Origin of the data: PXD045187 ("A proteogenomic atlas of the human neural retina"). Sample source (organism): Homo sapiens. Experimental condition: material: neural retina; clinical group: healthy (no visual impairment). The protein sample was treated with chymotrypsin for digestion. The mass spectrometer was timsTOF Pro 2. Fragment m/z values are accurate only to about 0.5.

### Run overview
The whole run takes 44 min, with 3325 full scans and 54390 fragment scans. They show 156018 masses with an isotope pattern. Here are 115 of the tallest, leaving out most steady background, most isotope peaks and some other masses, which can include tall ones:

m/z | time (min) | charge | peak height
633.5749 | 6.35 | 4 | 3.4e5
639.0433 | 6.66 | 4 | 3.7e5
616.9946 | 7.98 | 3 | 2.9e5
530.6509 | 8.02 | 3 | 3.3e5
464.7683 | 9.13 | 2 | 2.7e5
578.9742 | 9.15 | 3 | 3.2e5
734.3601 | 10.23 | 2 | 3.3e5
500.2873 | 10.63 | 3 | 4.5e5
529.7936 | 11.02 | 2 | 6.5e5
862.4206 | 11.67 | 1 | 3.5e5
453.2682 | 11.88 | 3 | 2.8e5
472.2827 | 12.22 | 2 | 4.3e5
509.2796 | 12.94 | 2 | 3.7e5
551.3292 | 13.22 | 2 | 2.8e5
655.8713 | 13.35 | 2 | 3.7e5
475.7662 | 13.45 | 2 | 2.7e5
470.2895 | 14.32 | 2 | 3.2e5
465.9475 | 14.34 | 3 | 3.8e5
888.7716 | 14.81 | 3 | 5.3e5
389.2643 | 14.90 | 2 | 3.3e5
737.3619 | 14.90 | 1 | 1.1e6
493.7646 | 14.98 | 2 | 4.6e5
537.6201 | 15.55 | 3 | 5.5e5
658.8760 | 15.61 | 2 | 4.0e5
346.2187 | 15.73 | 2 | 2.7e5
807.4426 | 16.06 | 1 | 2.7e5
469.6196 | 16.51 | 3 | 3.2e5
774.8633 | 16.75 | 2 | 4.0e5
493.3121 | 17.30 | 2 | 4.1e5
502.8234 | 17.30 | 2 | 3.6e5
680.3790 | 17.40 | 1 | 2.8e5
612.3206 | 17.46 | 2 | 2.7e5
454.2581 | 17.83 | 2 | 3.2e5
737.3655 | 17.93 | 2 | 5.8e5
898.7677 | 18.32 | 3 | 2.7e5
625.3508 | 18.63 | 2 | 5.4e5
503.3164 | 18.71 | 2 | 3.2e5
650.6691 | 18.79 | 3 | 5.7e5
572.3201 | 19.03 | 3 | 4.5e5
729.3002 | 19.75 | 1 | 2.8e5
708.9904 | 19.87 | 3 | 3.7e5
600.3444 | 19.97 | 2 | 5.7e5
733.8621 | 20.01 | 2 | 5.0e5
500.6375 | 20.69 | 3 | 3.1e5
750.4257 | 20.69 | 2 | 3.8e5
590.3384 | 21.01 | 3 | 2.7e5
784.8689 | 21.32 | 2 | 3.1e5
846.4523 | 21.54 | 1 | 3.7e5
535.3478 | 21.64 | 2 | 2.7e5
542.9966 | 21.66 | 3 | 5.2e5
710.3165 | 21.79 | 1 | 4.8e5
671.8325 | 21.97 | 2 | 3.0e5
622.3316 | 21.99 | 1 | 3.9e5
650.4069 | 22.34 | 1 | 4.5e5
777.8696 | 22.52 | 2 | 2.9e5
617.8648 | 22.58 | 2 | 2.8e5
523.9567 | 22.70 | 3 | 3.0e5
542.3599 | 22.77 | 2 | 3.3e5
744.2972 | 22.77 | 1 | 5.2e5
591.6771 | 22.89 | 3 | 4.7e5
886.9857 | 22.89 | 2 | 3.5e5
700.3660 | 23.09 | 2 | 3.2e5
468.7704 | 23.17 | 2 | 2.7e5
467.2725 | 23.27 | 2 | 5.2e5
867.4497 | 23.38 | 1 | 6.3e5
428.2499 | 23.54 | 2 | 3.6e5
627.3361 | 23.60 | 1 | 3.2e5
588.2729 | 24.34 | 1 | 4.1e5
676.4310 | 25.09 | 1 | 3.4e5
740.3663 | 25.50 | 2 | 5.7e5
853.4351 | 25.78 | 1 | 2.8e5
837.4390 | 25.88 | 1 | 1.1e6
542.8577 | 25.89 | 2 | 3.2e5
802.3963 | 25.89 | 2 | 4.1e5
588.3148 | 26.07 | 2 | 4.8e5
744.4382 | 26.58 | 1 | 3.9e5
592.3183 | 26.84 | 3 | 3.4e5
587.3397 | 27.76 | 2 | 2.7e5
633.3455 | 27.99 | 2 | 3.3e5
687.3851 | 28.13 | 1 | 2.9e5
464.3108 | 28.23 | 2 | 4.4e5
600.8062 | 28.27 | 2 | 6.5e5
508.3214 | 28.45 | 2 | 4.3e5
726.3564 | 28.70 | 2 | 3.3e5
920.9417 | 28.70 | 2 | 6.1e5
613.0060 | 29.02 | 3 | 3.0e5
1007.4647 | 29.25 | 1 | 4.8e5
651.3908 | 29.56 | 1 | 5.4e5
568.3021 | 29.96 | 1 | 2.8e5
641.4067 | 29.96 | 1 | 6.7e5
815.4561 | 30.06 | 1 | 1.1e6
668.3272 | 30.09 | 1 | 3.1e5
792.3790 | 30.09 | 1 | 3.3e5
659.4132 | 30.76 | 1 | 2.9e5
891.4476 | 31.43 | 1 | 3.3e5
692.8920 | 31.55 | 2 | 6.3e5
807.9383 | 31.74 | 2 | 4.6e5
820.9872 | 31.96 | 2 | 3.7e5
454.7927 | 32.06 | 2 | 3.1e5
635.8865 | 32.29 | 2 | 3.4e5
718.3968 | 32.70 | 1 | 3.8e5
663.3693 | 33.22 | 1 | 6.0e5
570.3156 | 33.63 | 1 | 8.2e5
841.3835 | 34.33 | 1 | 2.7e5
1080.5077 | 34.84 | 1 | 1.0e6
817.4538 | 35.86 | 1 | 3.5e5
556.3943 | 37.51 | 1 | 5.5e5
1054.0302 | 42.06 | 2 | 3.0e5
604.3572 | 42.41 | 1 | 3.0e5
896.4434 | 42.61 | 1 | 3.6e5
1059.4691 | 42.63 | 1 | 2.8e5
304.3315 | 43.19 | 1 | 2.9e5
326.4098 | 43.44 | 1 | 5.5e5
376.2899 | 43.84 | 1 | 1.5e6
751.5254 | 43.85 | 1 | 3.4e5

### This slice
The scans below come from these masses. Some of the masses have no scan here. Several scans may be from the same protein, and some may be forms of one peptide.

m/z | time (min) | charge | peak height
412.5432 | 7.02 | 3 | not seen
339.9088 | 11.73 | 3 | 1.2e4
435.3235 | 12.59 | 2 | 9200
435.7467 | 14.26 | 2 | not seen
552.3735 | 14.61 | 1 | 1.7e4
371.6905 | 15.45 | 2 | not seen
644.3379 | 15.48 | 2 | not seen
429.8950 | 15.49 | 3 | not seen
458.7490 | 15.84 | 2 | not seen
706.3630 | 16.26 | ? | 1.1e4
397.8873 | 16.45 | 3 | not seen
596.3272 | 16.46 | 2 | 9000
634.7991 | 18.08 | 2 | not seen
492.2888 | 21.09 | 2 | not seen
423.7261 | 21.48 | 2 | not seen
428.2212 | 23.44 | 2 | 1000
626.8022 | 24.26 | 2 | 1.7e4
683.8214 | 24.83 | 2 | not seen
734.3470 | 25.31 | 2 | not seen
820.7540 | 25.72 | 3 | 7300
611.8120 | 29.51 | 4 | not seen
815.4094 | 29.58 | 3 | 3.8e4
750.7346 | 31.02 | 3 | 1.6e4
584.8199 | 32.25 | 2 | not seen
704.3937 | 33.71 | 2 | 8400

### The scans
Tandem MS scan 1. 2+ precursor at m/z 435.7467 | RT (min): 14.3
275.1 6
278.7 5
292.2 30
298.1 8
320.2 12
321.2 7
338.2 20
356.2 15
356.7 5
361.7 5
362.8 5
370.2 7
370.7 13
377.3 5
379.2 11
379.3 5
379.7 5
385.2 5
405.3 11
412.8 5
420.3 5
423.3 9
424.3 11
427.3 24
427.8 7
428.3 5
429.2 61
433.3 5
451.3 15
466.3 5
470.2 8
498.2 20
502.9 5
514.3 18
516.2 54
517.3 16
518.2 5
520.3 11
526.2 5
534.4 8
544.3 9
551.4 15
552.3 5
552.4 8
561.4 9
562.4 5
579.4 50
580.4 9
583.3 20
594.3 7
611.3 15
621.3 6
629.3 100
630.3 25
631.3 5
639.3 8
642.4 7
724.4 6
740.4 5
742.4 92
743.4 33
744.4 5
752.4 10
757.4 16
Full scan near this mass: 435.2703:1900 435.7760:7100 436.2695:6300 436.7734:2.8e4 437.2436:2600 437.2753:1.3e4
Fragment matches:
- 292.2: y2 +C(cam)L
- 429.2: y3 +H
- 516.2: y4 +S
- 629.3: y5 +L
- 742.4: y6 +L
- 579.4: b5
- 498.2: y4-H2O
- 611.3: y5-H2O
- 724.4: y6-H2O
- 338.2: b3-NH3
- 424.3: b4-H2O
- 561.4: b5-H2O
- 551.4: a5
- 517.3: y4 13C
- 580.4: b5 13C
- 630.3: y5 13C
- 743.4: y6 13C
Plausible peptides:
1. KLLSHC(cam)L	99%

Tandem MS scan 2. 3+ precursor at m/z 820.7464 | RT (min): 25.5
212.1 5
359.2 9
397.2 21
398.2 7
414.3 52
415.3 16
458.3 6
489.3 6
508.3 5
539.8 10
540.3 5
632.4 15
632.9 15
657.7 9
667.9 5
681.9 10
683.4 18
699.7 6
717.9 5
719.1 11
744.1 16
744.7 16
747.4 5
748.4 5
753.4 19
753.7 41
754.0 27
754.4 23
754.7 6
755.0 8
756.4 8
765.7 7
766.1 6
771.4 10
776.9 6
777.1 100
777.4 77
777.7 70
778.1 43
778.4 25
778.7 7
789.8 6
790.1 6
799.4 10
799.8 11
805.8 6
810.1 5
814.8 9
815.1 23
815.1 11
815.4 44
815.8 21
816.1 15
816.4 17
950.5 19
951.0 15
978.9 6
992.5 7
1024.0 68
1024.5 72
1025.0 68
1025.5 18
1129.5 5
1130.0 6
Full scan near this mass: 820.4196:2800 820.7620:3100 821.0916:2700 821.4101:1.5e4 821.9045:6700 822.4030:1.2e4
Fragment matches:
- 414.3: y4
- 756.4: y22 3+
- 508.3: b5
- 489.3: b10 2+
- 539.8: b11 2+ +T
- 632.4: b13 2+ +NA
- 681.9: b14 2+ +V
- 950.5: b19 2+
- 1024.5: b20 2+ +M(ox)
- 1129.5: b22 2+ +PN
- 753.7: b22 3+
- 397.2: b8 2+ or y4-NH3
- 777.1: b23 3+ or b16-H2O 2+
- 815.1: prec-H2O 3+
- 415.3: y4 13C
Plausible peptides:
1. GHGKKVADALTNAVAHVDDM(ox)PNAL	90%

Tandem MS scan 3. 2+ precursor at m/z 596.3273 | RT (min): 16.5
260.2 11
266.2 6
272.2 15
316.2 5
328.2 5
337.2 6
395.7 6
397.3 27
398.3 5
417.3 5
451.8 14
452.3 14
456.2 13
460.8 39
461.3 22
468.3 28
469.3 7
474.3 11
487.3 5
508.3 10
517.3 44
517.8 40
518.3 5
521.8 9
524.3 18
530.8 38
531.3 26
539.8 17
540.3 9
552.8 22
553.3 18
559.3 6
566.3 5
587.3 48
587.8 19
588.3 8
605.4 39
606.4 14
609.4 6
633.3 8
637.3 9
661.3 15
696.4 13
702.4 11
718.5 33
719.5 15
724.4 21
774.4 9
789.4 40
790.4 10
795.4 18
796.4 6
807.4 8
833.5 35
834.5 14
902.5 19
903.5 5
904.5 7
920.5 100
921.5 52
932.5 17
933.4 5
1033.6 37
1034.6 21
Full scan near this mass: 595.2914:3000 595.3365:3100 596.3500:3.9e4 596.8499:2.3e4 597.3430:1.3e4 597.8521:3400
Fragment matches:
- 260.2: y2 +KL
- 397.3: y3 +H
- 468.3: y4 +A
- 605.4: y5 +H
- 718.5: y6 +L
- 833.5: y7 +D
- 417.3: y7 2+
- 920.5: y8 +S
- 460.8: y8 2+
- 1033.6: y9 +L
- 517.3: y9 2+
- 552.8: y10 2+ +A
- 272.2: b3 +SAL
- 474.3: b5 +SD
- 724.4: b7 +LH
- 795.4: b8 +A
- 932.5: b9 +H
- 530.8: b10 2+ +K
- 902.5: y8-H2O
- 456.2: b5-H2O
- 559.3: a6
- 696.4: a7
- 904.5: a9
- 398.3: y3 13C
- 469.3: y4 13C
- 606.4: y5 13C
- 719.5: y6 13C
- 796.4: b8 13C
- 834.5: y7 13C
- 921.5: y8 13C
- 933.4: b9 13C
- 1034.6: y9 13C
Plausible peptides:
1. SALSDLHAHKL	99%

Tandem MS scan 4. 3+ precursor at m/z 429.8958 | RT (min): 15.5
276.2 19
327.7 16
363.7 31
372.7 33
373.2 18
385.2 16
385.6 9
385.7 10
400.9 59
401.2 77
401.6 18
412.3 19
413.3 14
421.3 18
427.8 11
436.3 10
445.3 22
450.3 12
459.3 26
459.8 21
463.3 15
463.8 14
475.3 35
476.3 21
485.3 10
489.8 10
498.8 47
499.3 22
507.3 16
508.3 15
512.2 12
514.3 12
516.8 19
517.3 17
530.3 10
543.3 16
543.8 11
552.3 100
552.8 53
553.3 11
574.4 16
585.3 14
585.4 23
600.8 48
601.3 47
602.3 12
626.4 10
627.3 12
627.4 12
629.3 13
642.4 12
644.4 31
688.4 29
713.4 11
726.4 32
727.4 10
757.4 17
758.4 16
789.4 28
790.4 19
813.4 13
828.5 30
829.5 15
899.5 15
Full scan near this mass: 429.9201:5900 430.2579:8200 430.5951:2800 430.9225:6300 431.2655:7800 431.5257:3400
Fragment matches:
- 276.2: y2 +AW
- 475.3: y4 +KA
- 574.4: y5 +V
- 688.4: y6 +N
- 789.4: y7 +T
- 459.3: y8 2+ +K
- 516.8: y9 2+ +D
- 552.3: y10 2+ +A
- 600.8: y11 2+ +P
- 401.2: y11 3+
- 499.3: b5
- 813.4: b8 +TNV
Plausible peptides:
1. SPADKTNVKAAW	99%

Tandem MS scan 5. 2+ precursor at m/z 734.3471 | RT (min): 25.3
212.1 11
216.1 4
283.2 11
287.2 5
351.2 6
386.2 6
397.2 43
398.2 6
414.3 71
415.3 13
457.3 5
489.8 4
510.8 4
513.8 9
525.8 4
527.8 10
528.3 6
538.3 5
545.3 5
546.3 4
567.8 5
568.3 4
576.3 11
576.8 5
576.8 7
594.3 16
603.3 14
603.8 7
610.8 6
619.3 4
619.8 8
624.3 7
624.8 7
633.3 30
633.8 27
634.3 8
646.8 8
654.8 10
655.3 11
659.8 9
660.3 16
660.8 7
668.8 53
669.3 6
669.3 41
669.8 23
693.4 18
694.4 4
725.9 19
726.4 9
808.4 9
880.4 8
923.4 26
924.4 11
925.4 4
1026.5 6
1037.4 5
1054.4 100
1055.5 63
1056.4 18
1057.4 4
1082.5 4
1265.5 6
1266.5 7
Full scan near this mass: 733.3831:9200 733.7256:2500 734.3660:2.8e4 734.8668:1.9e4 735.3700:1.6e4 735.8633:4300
Relative to scan 2, this peptide measures about 992.54 Da lighter. The peaks in common include that scan's y4. Moved by the same mass, divided by the ion's charge: that scan's b20 2+ to 527.8 (b10 2+ here), b22 2+ to 633.3 (b12 2+ here).
Fragment matches:
- 414.3: y4
- 545.3: y5 +M
- 660.3: y6 +D
- 1082.5: y10
- 216.1: b2 +TN
- 287.2: b3 +A
- 386.2: b4 +V
- 457.3: b5 +A
- 594.3: b6 +H
- 693.4: b7 +V
- 808.4: b8 +D
- 923.4: b9 +D
- 1054.4: b10 +M
- 527.8: b10 2+
- 1265.5: b12 +PN
- 633.3: b12 2+
- 668.8: b13 2+ +A
- 397.2: y4-NH3
- 528.3: y5-NH3
- 576.3: b6-H2O
- 1037.4: b10-NH3
- 1026.5: a10
- 398.2: y4-NH3 13C
- 415.3: y4 13C
- 694.4: b7 13C
- 924.4: b9 13C
- 1055.5: b10 13C
Plausible peptides:
1. TNAVAHVDDMPNAL	99%

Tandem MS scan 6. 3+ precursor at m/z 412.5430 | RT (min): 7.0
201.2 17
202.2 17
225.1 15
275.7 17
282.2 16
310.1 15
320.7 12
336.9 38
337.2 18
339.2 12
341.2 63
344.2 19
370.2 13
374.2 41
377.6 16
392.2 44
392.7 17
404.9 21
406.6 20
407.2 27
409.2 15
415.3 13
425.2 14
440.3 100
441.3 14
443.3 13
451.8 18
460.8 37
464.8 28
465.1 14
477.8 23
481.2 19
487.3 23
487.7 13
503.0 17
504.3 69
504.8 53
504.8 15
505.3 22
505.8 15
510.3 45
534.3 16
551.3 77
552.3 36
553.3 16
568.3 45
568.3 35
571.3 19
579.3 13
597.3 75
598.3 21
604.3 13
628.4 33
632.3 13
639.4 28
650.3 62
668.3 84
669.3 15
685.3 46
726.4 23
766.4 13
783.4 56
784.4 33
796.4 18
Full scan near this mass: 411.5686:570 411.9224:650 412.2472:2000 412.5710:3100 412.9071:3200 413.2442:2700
Fragment matches:
- 341.2: y3 +KGH
- 440.3: y4 +V
- 568.3: y5 +Q
- 639.4: y6 +A
- 726.4: y7 +S
- 783.4: y8 +G
- 392.2: y8 2+
- 460.8: y9 2+ +H
- 504.3: y10 2+ +S
- 374.2: y11 3+ +L
- 510.3: b5
- 597.3: b6 +S
- 668.3: b7 +A
- 796.4: b8 +Q
- 579.3: b6-H2O
- 201.2: a2
- 425.2: a4
- 406.6: prec-H2O 3+
- 441.3: y4 13C
- 598.3: b6 13C
- 669.3: b7 13C
- 784.4: y8 13C
Plausible peptides:
1. DLSHGSAQVKGH	99%

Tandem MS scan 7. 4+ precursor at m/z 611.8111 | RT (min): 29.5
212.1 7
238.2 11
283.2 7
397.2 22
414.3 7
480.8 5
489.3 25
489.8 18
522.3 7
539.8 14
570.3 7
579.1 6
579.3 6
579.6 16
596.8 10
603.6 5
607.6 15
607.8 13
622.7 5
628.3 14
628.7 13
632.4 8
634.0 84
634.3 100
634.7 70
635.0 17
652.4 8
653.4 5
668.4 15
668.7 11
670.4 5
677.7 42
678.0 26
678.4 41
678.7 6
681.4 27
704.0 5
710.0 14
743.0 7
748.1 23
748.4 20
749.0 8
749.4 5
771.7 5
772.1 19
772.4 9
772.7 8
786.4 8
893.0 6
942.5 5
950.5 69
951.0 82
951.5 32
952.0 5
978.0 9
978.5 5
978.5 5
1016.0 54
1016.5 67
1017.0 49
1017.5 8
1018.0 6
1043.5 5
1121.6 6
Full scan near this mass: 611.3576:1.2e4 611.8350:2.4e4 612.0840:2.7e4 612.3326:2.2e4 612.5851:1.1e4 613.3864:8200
Against scan 2, this peptide measures about 16.00 Da lighter. The peaks in common include that scan's b10 2+, b11 2+, b13 2+ and y4. Moved by the same mass, divided by the ion's charge: scan 2's b20 2+ to 1016.5, b22 2+ to 1121.6, b22 3+ to 748.1.
Fragment matches:
- 414.3: y4
- 678.4: b7
- 489.3: b10 2+ +DAL
- 539.8: b11 2+ +T
- 596.8: b12 2+ +N
- 632.4: b13 2+ +A
- 893.0: b18 2+
- 951.0: b19 2+ +D
- 634.3: b19 3+
- 1016.5: b20 2+ +M
- 677.7: b20 3+
- 710.0: b21 3+ +P
- 1121.6: b22 2+ +N
- 748.1: b22 3+
- 772.1: b23 3+ +A
- 579.3: a6
- 397.2: b8 2+ or y4-NH3
Plausible peptides:
1. GHGKKVADALTNAVAHVDDMPNAL	99%

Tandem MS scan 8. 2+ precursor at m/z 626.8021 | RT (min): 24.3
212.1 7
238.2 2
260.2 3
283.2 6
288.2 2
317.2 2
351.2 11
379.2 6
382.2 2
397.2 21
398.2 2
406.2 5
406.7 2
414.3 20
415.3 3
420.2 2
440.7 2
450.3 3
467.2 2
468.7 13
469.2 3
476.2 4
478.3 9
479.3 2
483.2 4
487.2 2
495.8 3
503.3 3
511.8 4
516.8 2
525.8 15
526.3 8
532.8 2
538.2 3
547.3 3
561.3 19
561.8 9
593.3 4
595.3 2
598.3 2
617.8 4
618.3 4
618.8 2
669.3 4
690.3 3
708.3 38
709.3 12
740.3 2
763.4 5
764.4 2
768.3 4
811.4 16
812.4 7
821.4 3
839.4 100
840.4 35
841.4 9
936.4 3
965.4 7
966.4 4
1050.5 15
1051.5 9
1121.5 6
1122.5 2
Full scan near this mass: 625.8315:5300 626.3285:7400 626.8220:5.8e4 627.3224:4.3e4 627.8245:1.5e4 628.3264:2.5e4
Against scan 5, this peptide measures about 215.09 Da lighter. The peaks in common include that scan's y4. Moved by the same mass: that scan's b6 to 379.2 (b4 here), b7 to 478.3 (b5 here), b8 to 593.3 (b6 here), b9 to 708.3 (b7 here), b10 to 839.4 (b8 here).
Fragment matches:
- 317.2: y3 +NAL
- 414.3: y4 +P
- 379.2: b4
- 478.3: b5 +V
- 593.3: b6 +D
- 708.3: b7 +D
- 839.4: b8 +M
- 936.4: b9 +P
- 468.7: b9 2+
- 1050.5: b10 +N
- 525.8: b10 2+
- 1121.5: b11 +A
- 561.3: b11 2+
- 397.2: y4-NH3
- 690.3: b7-H2O
- 821.4: b8-H2O
- 351.2: a4
- 450.3: a5
- 811.4: a8
- 617.8: prec-H2O 2+
- 398.2: y4-NH3 13C
- 415.3: y4 13C
- 479.3: b5 13C
- 709.3: b7 13C
- 840.4: b8 13C
- 1051.5: b10 13C
- 1122.5: b11 13C
Plausible peptides:
1. AVAHVDDMPNAL	99%

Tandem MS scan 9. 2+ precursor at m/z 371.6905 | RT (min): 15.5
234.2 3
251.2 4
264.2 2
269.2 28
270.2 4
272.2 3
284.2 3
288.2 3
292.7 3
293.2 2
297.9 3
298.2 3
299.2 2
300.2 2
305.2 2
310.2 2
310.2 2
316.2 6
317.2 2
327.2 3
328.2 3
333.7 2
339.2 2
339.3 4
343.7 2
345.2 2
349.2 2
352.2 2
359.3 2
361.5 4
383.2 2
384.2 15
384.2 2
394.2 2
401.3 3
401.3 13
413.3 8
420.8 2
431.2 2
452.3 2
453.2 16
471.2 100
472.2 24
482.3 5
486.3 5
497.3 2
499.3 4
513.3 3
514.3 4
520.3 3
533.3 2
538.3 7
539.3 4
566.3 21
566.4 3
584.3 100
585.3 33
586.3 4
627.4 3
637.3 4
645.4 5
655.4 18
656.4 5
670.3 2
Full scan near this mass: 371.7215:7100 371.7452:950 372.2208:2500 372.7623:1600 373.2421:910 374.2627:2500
Relative to scan 3, this peptide measures about 449.27 Da lighter. Shared peaks include scan 3's b3. Moved by the same mass: that scan's y6 to 269.2 (y2 here), y7 to 384.2 (y3 here), y8 to 471.2 (y4 here), y9 to 584.3 (y5 here).
Fragment matches:
- 269.2: y2 +LH
- 384.2: y3 +D
- 471.2: y4 +S
- 584.3: y5 +L
- 655.4: y6 +A
- 272.2: b3 +SAL
- 359.3: b4 +S
- 251.2: y2-H2O
- 453.2: y4-H2O
- 566.3: y5-H2O
- 637.3: y6-H2O
- 472.2: y4 13C
- 585.3: y5 13C
- 656.4: y6 13C
Plausible peptides:
1. SALSDLH	95%

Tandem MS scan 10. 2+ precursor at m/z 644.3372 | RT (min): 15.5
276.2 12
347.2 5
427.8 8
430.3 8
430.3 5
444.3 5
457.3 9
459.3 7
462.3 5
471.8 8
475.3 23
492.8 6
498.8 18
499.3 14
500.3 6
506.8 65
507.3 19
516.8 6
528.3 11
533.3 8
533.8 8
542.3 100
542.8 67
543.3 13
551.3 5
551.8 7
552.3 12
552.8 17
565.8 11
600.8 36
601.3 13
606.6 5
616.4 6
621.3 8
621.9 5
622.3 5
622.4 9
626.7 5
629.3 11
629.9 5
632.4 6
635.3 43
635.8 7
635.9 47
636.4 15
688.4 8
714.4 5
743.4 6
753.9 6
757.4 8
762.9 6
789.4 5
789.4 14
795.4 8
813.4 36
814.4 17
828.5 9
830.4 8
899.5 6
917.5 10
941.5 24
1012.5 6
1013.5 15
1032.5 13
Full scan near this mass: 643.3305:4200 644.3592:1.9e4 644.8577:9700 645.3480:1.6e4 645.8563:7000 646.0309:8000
Same neutral mass as scan 4, in a different charge state and at about the same time. The peaks in common include scan 4's y2, y4, y6, y7, y8 2+, y9 2+, y10 2+ and y11 2+.
Fragment matches:
- 276.2: y2 +AW
- 347.2: y3 +A
- 475.3: y4 +K
- 688.4: y6 +NV
- 789.4: y7 +T
- 917.5: y8 +K
- 459.3: y8 2+
- 1032.5: y9 +D
- 516.8: y9 2+
- 552.3: y10 2+ +A
- 600.8: y11 2+ +P
- 499.3: b5
- 714.4: b7 +TN
- 813.4: b8 +V
- 941.5: b9 +K
- 1012.5: b10 +A
- 506.8: b10 2+
- 542.3: b11 2+ +A
- 457.3: y4-H2O
- 899.5: y8-H2O
- 795.4: b8-H2O
- 635.3: prec-H2O 2+
- 500.3: b5 13C
- 814.4: b8 13C
Plausible peptides:
1. SPADKTNVKAAW	99%

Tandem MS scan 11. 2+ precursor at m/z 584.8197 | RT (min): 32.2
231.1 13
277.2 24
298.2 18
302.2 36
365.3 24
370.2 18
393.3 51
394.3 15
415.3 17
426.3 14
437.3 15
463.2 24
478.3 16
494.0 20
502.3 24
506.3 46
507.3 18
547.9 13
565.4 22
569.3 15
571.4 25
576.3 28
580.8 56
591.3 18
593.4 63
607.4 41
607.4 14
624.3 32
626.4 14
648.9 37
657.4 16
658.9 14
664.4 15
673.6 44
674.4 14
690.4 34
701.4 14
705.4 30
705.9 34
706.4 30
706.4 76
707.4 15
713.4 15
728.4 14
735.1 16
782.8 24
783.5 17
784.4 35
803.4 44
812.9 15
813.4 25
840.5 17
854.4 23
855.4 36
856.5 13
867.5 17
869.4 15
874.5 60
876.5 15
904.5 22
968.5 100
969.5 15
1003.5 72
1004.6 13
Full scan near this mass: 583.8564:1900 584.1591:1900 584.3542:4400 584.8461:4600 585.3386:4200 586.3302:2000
Fragment matches:
- 463.2: y4
- 576.3: y5 +L
- 713.4: y6 +H
- 784.4: y7 +A
- 855.4: y8 +A
- 968.5: y9 +L
- 593.4: b6
- 706.4: b7 +L
- 803.4: b8 +P
- 874.5: b9 +A
- 1003.5: b10 +E
- 277.2: y2-H2O
- 565.4: a6
- 707.4: b7 13C
- 856.5: y8 13C
- 969.5: y9 13C
- 1004.6: b10 13C
Plausible peptides:
1. VTLAAHLPAEF	99%

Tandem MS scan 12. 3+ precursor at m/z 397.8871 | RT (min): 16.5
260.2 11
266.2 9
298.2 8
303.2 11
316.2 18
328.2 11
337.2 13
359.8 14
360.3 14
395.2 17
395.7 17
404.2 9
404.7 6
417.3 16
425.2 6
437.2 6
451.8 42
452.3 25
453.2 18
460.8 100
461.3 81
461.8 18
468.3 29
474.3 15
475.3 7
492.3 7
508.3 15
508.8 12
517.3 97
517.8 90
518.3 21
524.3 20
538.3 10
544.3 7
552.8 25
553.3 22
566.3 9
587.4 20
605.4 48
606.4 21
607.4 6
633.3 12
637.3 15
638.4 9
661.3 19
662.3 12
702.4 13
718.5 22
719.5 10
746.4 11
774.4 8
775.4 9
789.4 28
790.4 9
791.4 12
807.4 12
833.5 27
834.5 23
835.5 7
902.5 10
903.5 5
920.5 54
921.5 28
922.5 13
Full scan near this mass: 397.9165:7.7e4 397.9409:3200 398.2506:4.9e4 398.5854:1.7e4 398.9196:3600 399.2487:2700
The same neutral mass as scan 3, in a different charge state and at about the same time. Shared peaks include scan 3's y5, y6, y7, y7 2+, y8, y8 2+, y9 2+ and y10 2+.
Fragment matches:
- 260.2: y2 +KL
- 468.3: y4 +AH
- 605.4: y5 +H
- 303.2: y5 2+
- 718.5: y6 +L
- 359.8: y6 2+
- 833.5: y7 +D
- 417.3: y7 2+
- 920.5: y8 +S
- 460.8: y8 2+
- 517.3: y9 2+ +L
- 552.8: y10 2+ +A
- 474.3: b5
- 587.4: b6 +L
- 451.8: y8-H2O 2+
- 475.3: b5 13C
- 606.4: y5 13C
- 719.5: y6 13C
- 921.5: y8 13C
Plausible peptides:
1. SALSDLHAHKL	99%

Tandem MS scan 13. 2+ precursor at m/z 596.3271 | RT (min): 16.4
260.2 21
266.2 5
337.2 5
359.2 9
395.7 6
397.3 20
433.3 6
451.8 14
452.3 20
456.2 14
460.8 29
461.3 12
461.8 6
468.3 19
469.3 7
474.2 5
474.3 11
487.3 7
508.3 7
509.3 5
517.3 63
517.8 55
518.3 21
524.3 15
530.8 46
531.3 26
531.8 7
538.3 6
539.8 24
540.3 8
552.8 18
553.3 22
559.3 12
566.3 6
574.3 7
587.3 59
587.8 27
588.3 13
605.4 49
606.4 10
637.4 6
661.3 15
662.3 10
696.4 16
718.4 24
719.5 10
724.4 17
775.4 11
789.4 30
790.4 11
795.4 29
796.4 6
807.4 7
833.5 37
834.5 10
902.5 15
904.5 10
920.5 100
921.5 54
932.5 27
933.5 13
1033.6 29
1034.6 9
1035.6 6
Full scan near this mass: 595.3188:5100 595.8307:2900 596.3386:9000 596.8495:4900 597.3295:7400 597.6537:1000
The same neutral mass as scan 12, at another charge and at about the same time. The peaks in common include that scan's y4, y5, y6, y7, y8, y8 2+, y9 2+ and y10 2+.
Fragment matches:
- 260.2: y2 +KL
- 397.3: y3 +H
- 468.3: y4 +A
- 605.4: y5 +H
- 718.4: y6 +L
- 833.5: y7 +D
- 920.5: y8 +S
- 460.8: y8 2+
- 1033.6: y9 +L
- 517.3: y9 2+
- 552.8: y10 2+ +A
- 359.2: b4
- 474.3: b5 +D
- 724.4: b7 +LH
- 795.4: b8 +A
- 932.5: b9 +H
- 530.8: b10 2+ +K
- 902.5: y8-H2O
- 508.3: y9-H2O 2+
- 456.2: b5-H2O
- 559.3: a6
- 696.4: a7
- 904.5: a9
- 469.3: y4 13C
- 606.4: y5 13C
- 719.5: y6 13C
- 796.4: b8 13C
- 834.5: y7 13C
- 921.5: y8 13C
- 933.5: b9 13C
- 1034.6: y9 13C
Plausible peptides:
1. SALSDLHAHKL	99%

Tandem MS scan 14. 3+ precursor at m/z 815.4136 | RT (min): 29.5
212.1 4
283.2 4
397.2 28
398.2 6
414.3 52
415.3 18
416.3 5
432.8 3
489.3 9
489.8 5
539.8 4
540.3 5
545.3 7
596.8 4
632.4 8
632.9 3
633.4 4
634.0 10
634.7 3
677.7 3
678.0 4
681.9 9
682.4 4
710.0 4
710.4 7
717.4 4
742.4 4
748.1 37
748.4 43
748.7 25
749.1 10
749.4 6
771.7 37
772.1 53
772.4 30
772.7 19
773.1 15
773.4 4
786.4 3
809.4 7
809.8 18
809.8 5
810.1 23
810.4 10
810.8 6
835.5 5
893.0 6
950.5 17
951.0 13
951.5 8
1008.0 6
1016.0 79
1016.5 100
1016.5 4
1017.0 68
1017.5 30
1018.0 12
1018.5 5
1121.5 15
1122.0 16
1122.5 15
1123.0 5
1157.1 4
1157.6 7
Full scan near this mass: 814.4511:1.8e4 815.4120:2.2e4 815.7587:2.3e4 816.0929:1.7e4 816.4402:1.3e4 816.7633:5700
Same neutral mass as scan 7, in a different charge state and at about the same time. Recurring here: scan 7's b13 2+, b18 2+, b19 3+, b20 2+, b22 2+, b22 3+, b23 3+ and y4.
Fragment matches:
- 414.3: y4
- 545.3: y5 +M
- 432.8: b9 2+
- 489.3: b10 2+ +L
- 539.8: b11 2+ +T
- 596.8: b12 2+ +N
- 632.4: b13 2+ +A
- 681.9: b14 2+ +V
- 717.4: b15 2+ +A
- 835.5: b17 2+ +HV
- 893.0: b18 2+ +D
- 950.5: b19 2+ +D
- 634.0: b19 3+
- 1016.5: b20 2+ +M
- 1122.0: b22 2+ +PN
- 748.4: b22 3+
- 1157.1: b23 2+ +A
- 772.1: b23 3+
- 397.2: b8 2+ or y4-NH3
- 809.8: prec-H2O 3+
- 415.3: y4 13C
Plausible peptides:
1. GHGKKVADALTNAVAHVDDMPNAL	99%

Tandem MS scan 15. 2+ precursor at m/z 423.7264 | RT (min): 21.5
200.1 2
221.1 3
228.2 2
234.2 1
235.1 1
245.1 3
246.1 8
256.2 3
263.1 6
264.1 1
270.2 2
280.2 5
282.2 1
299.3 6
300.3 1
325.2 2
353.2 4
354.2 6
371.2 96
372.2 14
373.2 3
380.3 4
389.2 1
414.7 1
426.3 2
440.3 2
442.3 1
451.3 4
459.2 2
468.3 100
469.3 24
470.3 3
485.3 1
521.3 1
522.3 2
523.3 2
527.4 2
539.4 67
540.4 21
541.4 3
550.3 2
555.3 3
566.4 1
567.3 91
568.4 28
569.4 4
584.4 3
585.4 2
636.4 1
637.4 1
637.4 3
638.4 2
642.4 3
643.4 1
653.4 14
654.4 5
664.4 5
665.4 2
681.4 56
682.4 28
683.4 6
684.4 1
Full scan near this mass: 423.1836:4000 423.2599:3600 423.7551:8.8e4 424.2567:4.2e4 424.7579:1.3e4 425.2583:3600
Fragment matches:
- 280.2: y2 +NF
- 256.2: b2 +RV
- 371.2: b3 +D
- 468.3: b4 +P
- 567.3: b5 +V
- 681.4: b6 +N
- 263.1: y2-NH3
- 459.2: y4-NH3
- 353.2: b3-H2O
- 354.2: b3-NH3
- 451.3: b4-NH3
- 664.4: b6-NH3
- 228.2: a2
- 653.4: a6
- 372.2: b3 13C
- 469.3: b4 13C
- 568.4: b5 13C
- 665.4: b6-NH3 13C
- 682.4: b6 13C
Plausible peptides:
1. RVDPVNF	99%

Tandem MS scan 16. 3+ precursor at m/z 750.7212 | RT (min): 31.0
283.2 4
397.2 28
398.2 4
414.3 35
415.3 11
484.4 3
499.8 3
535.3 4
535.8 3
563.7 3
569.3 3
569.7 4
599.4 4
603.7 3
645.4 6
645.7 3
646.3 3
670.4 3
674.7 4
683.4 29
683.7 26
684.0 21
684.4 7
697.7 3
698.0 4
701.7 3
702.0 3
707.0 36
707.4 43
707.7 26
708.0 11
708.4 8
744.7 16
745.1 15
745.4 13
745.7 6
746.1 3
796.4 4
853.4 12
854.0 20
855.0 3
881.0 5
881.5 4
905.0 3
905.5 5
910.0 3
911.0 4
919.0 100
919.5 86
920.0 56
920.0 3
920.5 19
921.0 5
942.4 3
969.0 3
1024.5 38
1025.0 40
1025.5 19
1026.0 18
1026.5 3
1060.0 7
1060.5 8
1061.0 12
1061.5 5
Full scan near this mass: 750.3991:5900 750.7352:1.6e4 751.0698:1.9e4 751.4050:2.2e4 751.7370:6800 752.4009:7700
Relative to scan 7, this peptide measures about 194.07 Da lighter. The peaks in common include scan 7's y4. Moved by the same mass, divided by the ion's charge: that scan's b7 to 484.4 (b5 here), b13 2+ to 535.3 (b11 2+ here), b19 2+ to 853.4 (b17 2+ here), b20 2+ to 919.0 (b18 2+ here), b22 2+ to 1025.0 (b20 2+ here).
Fragment matches:
- 414.3: y4
- 684.0: y13 2+
- 969.0: y19 2+
- 484.4: b5
- 599.4: b6 +D
- 670.4: b7 +A
- 535.3: b11 2+
- 853.4: b17 2+
- 919.0: b18 2+ +M
- 1025.0: b20 2+ +PN
- 1060.5: b21 2+ +A
- 707.4: b21 3+
- 397.2: y4-NH3
- 744.7: prec-H2O 3+
- 398.2: y4-NH3 13C
- 415.3: y4 13C
Plausible peptides:
1. GKKVADALTNAVAHVDDMPNAL	99%

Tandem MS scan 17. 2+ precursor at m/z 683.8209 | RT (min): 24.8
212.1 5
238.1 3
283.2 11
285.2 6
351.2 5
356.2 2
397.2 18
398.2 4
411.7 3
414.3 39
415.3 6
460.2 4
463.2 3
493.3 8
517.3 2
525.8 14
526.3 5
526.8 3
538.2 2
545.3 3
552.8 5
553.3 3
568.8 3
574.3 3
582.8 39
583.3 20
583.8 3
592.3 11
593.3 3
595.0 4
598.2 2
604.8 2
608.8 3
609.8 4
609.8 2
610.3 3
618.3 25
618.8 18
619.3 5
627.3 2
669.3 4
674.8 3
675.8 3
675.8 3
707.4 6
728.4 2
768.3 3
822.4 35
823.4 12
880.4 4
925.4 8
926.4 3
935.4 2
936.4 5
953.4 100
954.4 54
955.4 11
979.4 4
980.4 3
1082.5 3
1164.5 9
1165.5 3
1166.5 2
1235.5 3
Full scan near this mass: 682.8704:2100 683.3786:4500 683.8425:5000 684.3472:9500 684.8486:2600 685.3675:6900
Compared with scan 5, this peptide measures about 101.05 Da lighter. Recurring here: that scan's y4, y5 and y10. Moved by the same mass: scan 5's b4 to 285.2 (b3 here), b5 to 356.2 (b4 here), b6 to 493.3 (b5 here), b7 to 592.3 (b6 here), b8 to 707.4 (b7 here).
Fragment matches:
- 414.3: y4
- 545.3: y5 +M
- 1082.5: y10
- 285.2: b3 +NAV
- 356.2: b4 +A
- 493.3: b5 +H
- 592.3: b6 +V
- 707.4: b7 +D
- 822.4: b8 +D
- 953.4: b9 +M
- 525.8: b10 2+ +P
- 1164.5: b11 +N
- 582.8: b11 2+
- 1235.5: b12 +A
- 397.2: y4-NH3
- 935.4: b9-H2O
- 936.4: b9-NH3
- 925.4: a9
- 674.8: prec-H2O 2+
- 398.2: y4-NH3 13C
- 415.3: y4 13C
- 593.3: b6 13C
- 823.4: b8 13C
- 954.4: b9 13C
- 1165.5: b11 13C
Plausible peptides:
1. NAVAHVDDMPNAL	99%

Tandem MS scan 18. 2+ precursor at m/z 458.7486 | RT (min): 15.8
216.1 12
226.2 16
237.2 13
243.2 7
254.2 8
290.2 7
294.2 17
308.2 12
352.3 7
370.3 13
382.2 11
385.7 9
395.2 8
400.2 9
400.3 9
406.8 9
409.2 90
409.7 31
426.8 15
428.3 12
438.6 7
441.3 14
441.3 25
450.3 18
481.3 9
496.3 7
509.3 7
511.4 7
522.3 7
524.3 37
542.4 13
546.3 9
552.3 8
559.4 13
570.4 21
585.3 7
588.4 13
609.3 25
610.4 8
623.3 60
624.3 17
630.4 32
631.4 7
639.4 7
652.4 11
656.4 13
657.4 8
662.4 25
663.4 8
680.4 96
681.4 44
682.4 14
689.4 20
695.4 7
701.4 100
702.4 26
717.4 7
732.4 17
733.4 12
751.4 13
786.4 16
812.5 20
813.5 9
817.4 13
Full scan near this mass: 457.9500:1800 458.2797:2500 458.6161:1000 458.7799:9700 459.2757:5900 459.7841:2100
Fragment matches:
- 294.2: y2 +KF
- 409.2: y3 +D
- 522.3: y4 +L
- 609.3: y5 +S
- 680.4: y6 +A
- 817.4: y7 +H
- 237.2: b2 +VH
- 308.2: b3 +A
- 395.2: b4 +S
- 623.3: b6 +LD
- 751.4: b7 +K
- 662.4: y6-H2O
- 290.2: b3-H2O
- 610.4: y5 13C
- 624.3: b6 13C
- 681.4: y6 13C
Plausible peptides:
1. VHASLDKF	99%

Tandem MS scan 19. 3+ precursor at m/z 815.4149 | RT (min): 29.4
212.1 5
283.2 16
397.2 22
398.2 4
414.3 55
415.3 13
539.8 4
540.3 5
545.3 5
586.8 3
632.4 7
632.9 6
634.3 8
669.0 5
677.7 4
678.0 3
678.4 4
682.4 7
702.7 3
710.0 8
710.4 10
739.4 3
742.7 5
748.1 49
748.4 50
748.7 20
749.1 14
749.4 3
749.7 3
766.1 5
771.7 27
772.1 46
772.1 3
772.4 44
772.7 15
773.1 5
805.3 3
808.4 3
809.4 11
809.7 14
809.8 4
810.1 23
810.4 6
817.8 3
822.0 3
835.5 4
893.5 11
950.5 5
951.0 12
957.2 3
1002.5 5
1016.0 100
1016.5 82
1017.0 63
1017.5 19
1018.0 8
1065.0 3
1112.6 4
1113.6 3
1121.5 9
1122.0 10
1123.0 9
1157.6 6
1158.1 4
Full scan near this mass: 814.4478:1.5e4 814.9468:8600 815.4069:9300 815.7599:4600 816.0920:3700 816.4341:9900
The same precursor as scan 14 and at about the same time. Recurring here: scan 14's b13 2+, b17 2+, b18 2+, b22 2+, b22 3+, b23 3+, y4 and y5.
Fragment matches:
- 414.3: y4
- 545.3: y5 +M
- 678.4: b7
- 539.8: b11 2+
- 632.4: b13 2+ +NA
- 835.5: b17 2+
- 893.5: b18 2+ +D
- 951.0: b19 2+ +D
- 1016.0: b20 2+ +M
- 710.4: b21 3+ +P
- 1122.0: b22 2+ +N
- 748.4: b22 3+
- 772.1: b23 3+ +A
- 397.2: b8 2+ or y4-NH3
- 809.7: prec-H2O 3+
- 415.3: y4 13C
Plausible peptides:
1. GHGKKVADALTNAVAHVDDMPNAL	90%

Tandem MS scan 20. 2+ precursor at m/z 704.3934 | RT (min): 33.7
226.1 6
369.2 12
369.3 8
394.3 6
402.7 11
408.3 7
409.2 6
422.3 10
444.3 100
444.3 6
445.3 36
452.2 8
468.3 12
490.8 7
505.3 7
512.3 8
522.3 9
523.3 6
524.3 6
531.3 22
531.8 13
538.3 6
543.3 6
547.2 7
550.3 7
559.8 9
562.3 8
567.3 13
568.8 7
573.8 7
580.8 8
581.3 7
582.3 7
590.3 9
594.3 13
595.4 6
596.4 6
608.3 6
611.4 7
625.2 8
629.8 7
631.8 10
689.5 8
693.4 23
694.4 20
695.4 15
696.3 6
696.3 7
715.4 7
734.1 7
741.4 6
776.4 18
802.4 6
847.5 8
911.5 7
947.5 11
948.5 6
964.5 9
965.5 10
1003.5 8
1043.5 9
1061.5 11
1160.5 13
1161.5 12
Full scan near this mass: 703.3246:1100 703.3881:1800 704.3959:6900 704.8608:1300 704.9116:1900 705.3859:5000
Fragment matches:
- 444.3: y5
- 543.3: y6 +V
- 715.4: y8 +TA
- 911.5: y10 +PV
- 369.2: b4
- 594.3: b6 +QP
- 693.4: b7 +V
- 964.5: b10 +TAV
- 776.4: b8-H2O
- 847.5: b9-H2O
- 947.5: b10-NH3
- 595.4: b6 13C
- 948.5: b10-NH3 13C
Plausible peptides:
1. ASIPQPVTAVPGTGL	99%

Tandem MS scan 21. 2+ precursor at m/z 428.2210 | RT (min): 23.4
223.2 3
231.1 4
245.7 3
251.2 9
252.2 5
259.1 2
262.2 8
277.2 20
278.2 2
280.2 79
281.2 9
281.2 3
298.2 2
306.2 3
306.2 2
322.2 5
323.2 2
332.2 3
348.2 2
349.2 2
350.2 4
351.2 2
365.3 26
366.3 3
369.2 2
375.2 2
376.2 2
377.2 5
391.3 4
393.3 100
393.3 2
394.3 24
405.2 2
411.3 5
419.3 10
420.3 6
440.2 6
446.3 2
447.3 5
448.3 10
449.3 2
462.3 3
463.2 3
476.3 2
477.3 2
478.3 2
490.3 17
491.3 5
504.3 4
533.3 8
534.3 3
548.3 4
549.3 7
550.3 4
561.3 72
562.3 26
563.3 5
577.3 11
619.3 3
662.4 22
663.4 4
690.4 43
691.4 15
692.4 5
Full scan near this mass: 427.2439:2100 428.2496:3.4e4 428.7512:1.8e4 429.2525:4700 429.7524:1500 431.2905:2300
Relative to scan 11, the neutral mass is about 313.20 Da lighter. Moved by the same mass: scan 11's b6 to 280.2 (b3 here), b7 to 393.3 (b4 here), b8 to 490.3 (b5 here), b9 to 561.3 (b6 here), b10 to 690.4 (b7 here).
Fragment matches:
- 280.2: b3 +AAH
- 393.3: b4 +L
- 490.3: b5 +P
- 561.3: b6 +A
- 690.4: b7 +E
- 277.2: y2-H2O
- 262.2: b3-H2O
- 375.2: b4-H2O
- 365.3: a4
- 462.3: a5
- 533.3: a6
- 662.4: a7
- 419.3: prec-H2O 2+
- 491.3: b5 13C
- 562.3: b6 13C
- 691.4: b7 13C
Plausible peptides:
1. AAHLPAEF	99%

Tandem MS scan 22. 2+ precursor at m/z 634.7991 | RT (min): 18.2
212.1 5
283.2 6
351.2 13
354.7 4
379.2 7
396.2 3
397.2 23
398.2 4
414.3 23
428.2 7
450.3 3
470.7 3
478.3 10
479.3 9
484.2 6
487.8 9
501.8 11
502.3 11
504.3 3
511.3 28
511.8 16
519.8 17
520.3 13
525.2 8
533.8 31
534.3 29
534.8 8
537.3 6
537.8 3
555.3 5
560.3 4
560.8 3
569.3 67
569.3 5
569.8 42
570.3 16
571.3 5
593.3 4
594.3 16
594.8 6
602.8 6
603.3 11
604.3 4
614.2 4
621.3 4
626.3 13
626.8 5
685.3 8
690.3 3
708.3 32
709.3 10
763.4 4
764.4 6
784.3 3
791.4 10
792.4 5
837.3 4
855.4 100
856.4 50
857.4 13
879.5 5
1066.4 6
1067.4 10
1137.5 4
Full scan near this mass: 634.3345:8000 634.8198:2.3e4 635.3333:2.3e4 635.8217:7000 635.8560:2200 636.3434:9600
Compared with scan 8, this peptide measures about 15.99 Da heavier. The peaks in common include that scan's b4, b5, b6, b7 and y4. Moved by the same mass, divided by the ion's charge: scan 8's b8 to 855.4, b10 to 1066.4, b10 2+ to 533.8, b11 to 1137.5, b11 2+ to 569.3.
Fragment matches:
- 414.3: y4
- 791.4: y7 +DDM(ox)
- 379.2: b4
- 478.3: b5 +V
- 593.3: b6 +D
- 708.3: b7 +D
- 855.4: b8 +M(ox)
- 1066.4: b10 +PN
- 533.8: b10 2+
- 1137.5: b11 +A
- 569.3: b11 2+
- 396.2: y4-H2O
- 397.2: y4-NH3
- 690.3: b7-H2O
- 837.3: b8-H2O
- 351.2: a4
- 450.3: a5
- 398.2: y4-NH3 13C
- 709.3: b7 13C
- 792.4: y7 13C
- 856.4: b8 13C
Plausible peptides:
1. AVAHVDDM(ox)PNAL	99%

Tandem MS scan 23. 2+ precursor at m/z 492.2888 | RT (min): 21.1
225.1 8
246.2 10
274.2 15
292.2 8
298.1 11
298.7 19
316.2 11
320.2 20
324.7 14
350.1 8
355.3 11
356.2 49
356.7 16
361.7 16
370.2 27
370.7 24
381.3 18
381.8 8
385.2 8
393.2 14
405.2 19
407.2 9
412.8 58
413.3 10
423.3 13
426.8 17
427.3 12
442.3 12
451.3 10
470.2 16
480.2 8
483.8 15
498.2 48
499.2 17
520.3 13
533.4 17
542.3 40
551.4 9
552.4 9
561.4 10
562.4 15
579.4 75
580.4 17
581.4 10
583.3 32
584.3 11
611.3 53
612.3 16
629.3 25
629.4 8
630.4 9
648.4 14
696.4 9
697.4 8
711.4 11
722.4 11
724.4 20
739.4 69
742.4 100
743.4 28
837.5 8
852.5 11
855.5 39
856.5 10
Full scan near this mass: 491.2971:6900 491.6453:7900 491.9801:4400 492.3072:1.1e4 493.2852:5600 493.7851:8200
Compared with scan 1, the neutral mass is about 113.08 Da heavier. Recurring here: scan 1's b5. Moved by the same mass: that scan's y2 to 405.2 (y3 here), y3 to 542.3 (y4 here), y4 to 629.3 (y5 here), y5 to 742.4 (y6 here), y6 to 855.5 (y7 here).
Fragment matches:
- 405.2: y3 +C(cam)LL
- 542.3: y4 +H
- 629.3: y5 +S
- 742.4: y6 +L
- 855.5: y7 +L
- 355.3: b3 +KLL
- 442.3: b4 +S
- 579.4: b5 +H
- 739.4: b6 +C(cam)
- 852.5: b7 +L
- 724.4: y6-H2O
- 837.5: y7-H2O
- 225.1: b2-NH3
- 561.4: b5-H2O
- 562.4: b5-NH3
- 722.4: b6-NH3
- 580.4: b5 13C
- 743.4: y6 13C
- 856.5: y7 13C
Plausible peptides:
1. KLLSHC(cam)LL	99%

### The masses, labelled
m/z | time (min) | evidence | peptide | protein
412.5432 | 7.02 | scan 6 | DLSHGSAQVKGH | HBA1 (or a close relative)
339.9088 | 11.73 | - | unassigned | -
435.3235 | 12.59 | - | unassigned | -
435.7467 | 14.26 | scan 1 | KLLSHC(cam)L | HBA1 (or a close relative)
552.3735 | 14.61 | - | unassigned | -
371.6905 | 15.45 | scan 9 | SALSDLH | HBA1 (or a close relative)
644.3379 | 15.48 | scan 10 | SPADKTNVKAAW | HBA1 (or a close relative)
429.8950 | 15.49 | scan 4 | SPADKTNVKAAW | HBA1 (or a close relative)
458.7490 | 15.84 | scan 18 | VHASLDKF | HBA1 (or a close relative)
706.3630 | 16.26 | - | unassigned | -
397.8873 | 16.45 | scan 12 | SALSDLHAHKL | HBA1 (or a close relative)
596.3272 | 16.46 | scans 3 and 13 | SALSDLHAHKL | HBA1 (or a close relative)
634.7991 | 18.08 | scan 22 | AVAHVDDM(ox)PNAL | HBA1 (or a close relative)
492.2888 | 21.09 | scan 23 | KLLSHC(cam)LL | HBA1 (or a close relative)
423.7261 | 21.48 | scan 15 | RVDPVNF | HBA1 (or a close relative)
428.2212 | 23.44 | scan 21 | AAHLPAEF | HBA1 (or a close relative)
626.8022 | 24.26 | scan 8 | AVAHVDDMPNAL | HBA1 (or a close relative)
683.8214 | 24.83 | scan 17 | NAVAHVDDMPNAL | HBA1 (or a close relative)
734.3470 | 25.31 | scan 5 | TNAVAHVDDMPNAL | HBA1 (or a close relative)
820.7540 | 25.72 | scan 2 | GHGKKVADALTNAVAHVDDM(ox)PNAL | HBA1 (or a close relative)
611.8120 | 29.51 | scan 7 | GHGKKVADALTNAVAHVDDMPNAL | HBA1 (or a close relative)
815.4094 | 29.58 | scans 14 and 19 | GHGKKVADALTNAVAHVDDMPNAL | HBA1 (or a close relative)
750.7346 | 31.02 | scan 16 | GKKVADALTNAVAHVDDMPNAL | HBA1 (or a close relative)
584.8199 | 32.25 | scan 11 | VTLAAHLPAEF | HBA1 (or a close relative)
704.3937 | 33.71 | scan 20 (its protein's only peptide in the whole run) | ASIPQPVTAVPGTGL | HCN1 (rests on one peptide)

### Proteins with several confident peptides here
- Scans 1, 2, 3, 4, 5, 6, 7, 8, 9, 10, 11, 12, 13, 14, 15, 16, 17, 18, 19, 21, 22 and 23: 15 peptides of Hemoglobin subunit alpha (HBA1, P69905). These scans cover residues 4-15, 48-118 and 122-129 of its 142 residues. 3 of the peptides could also come from a close relative.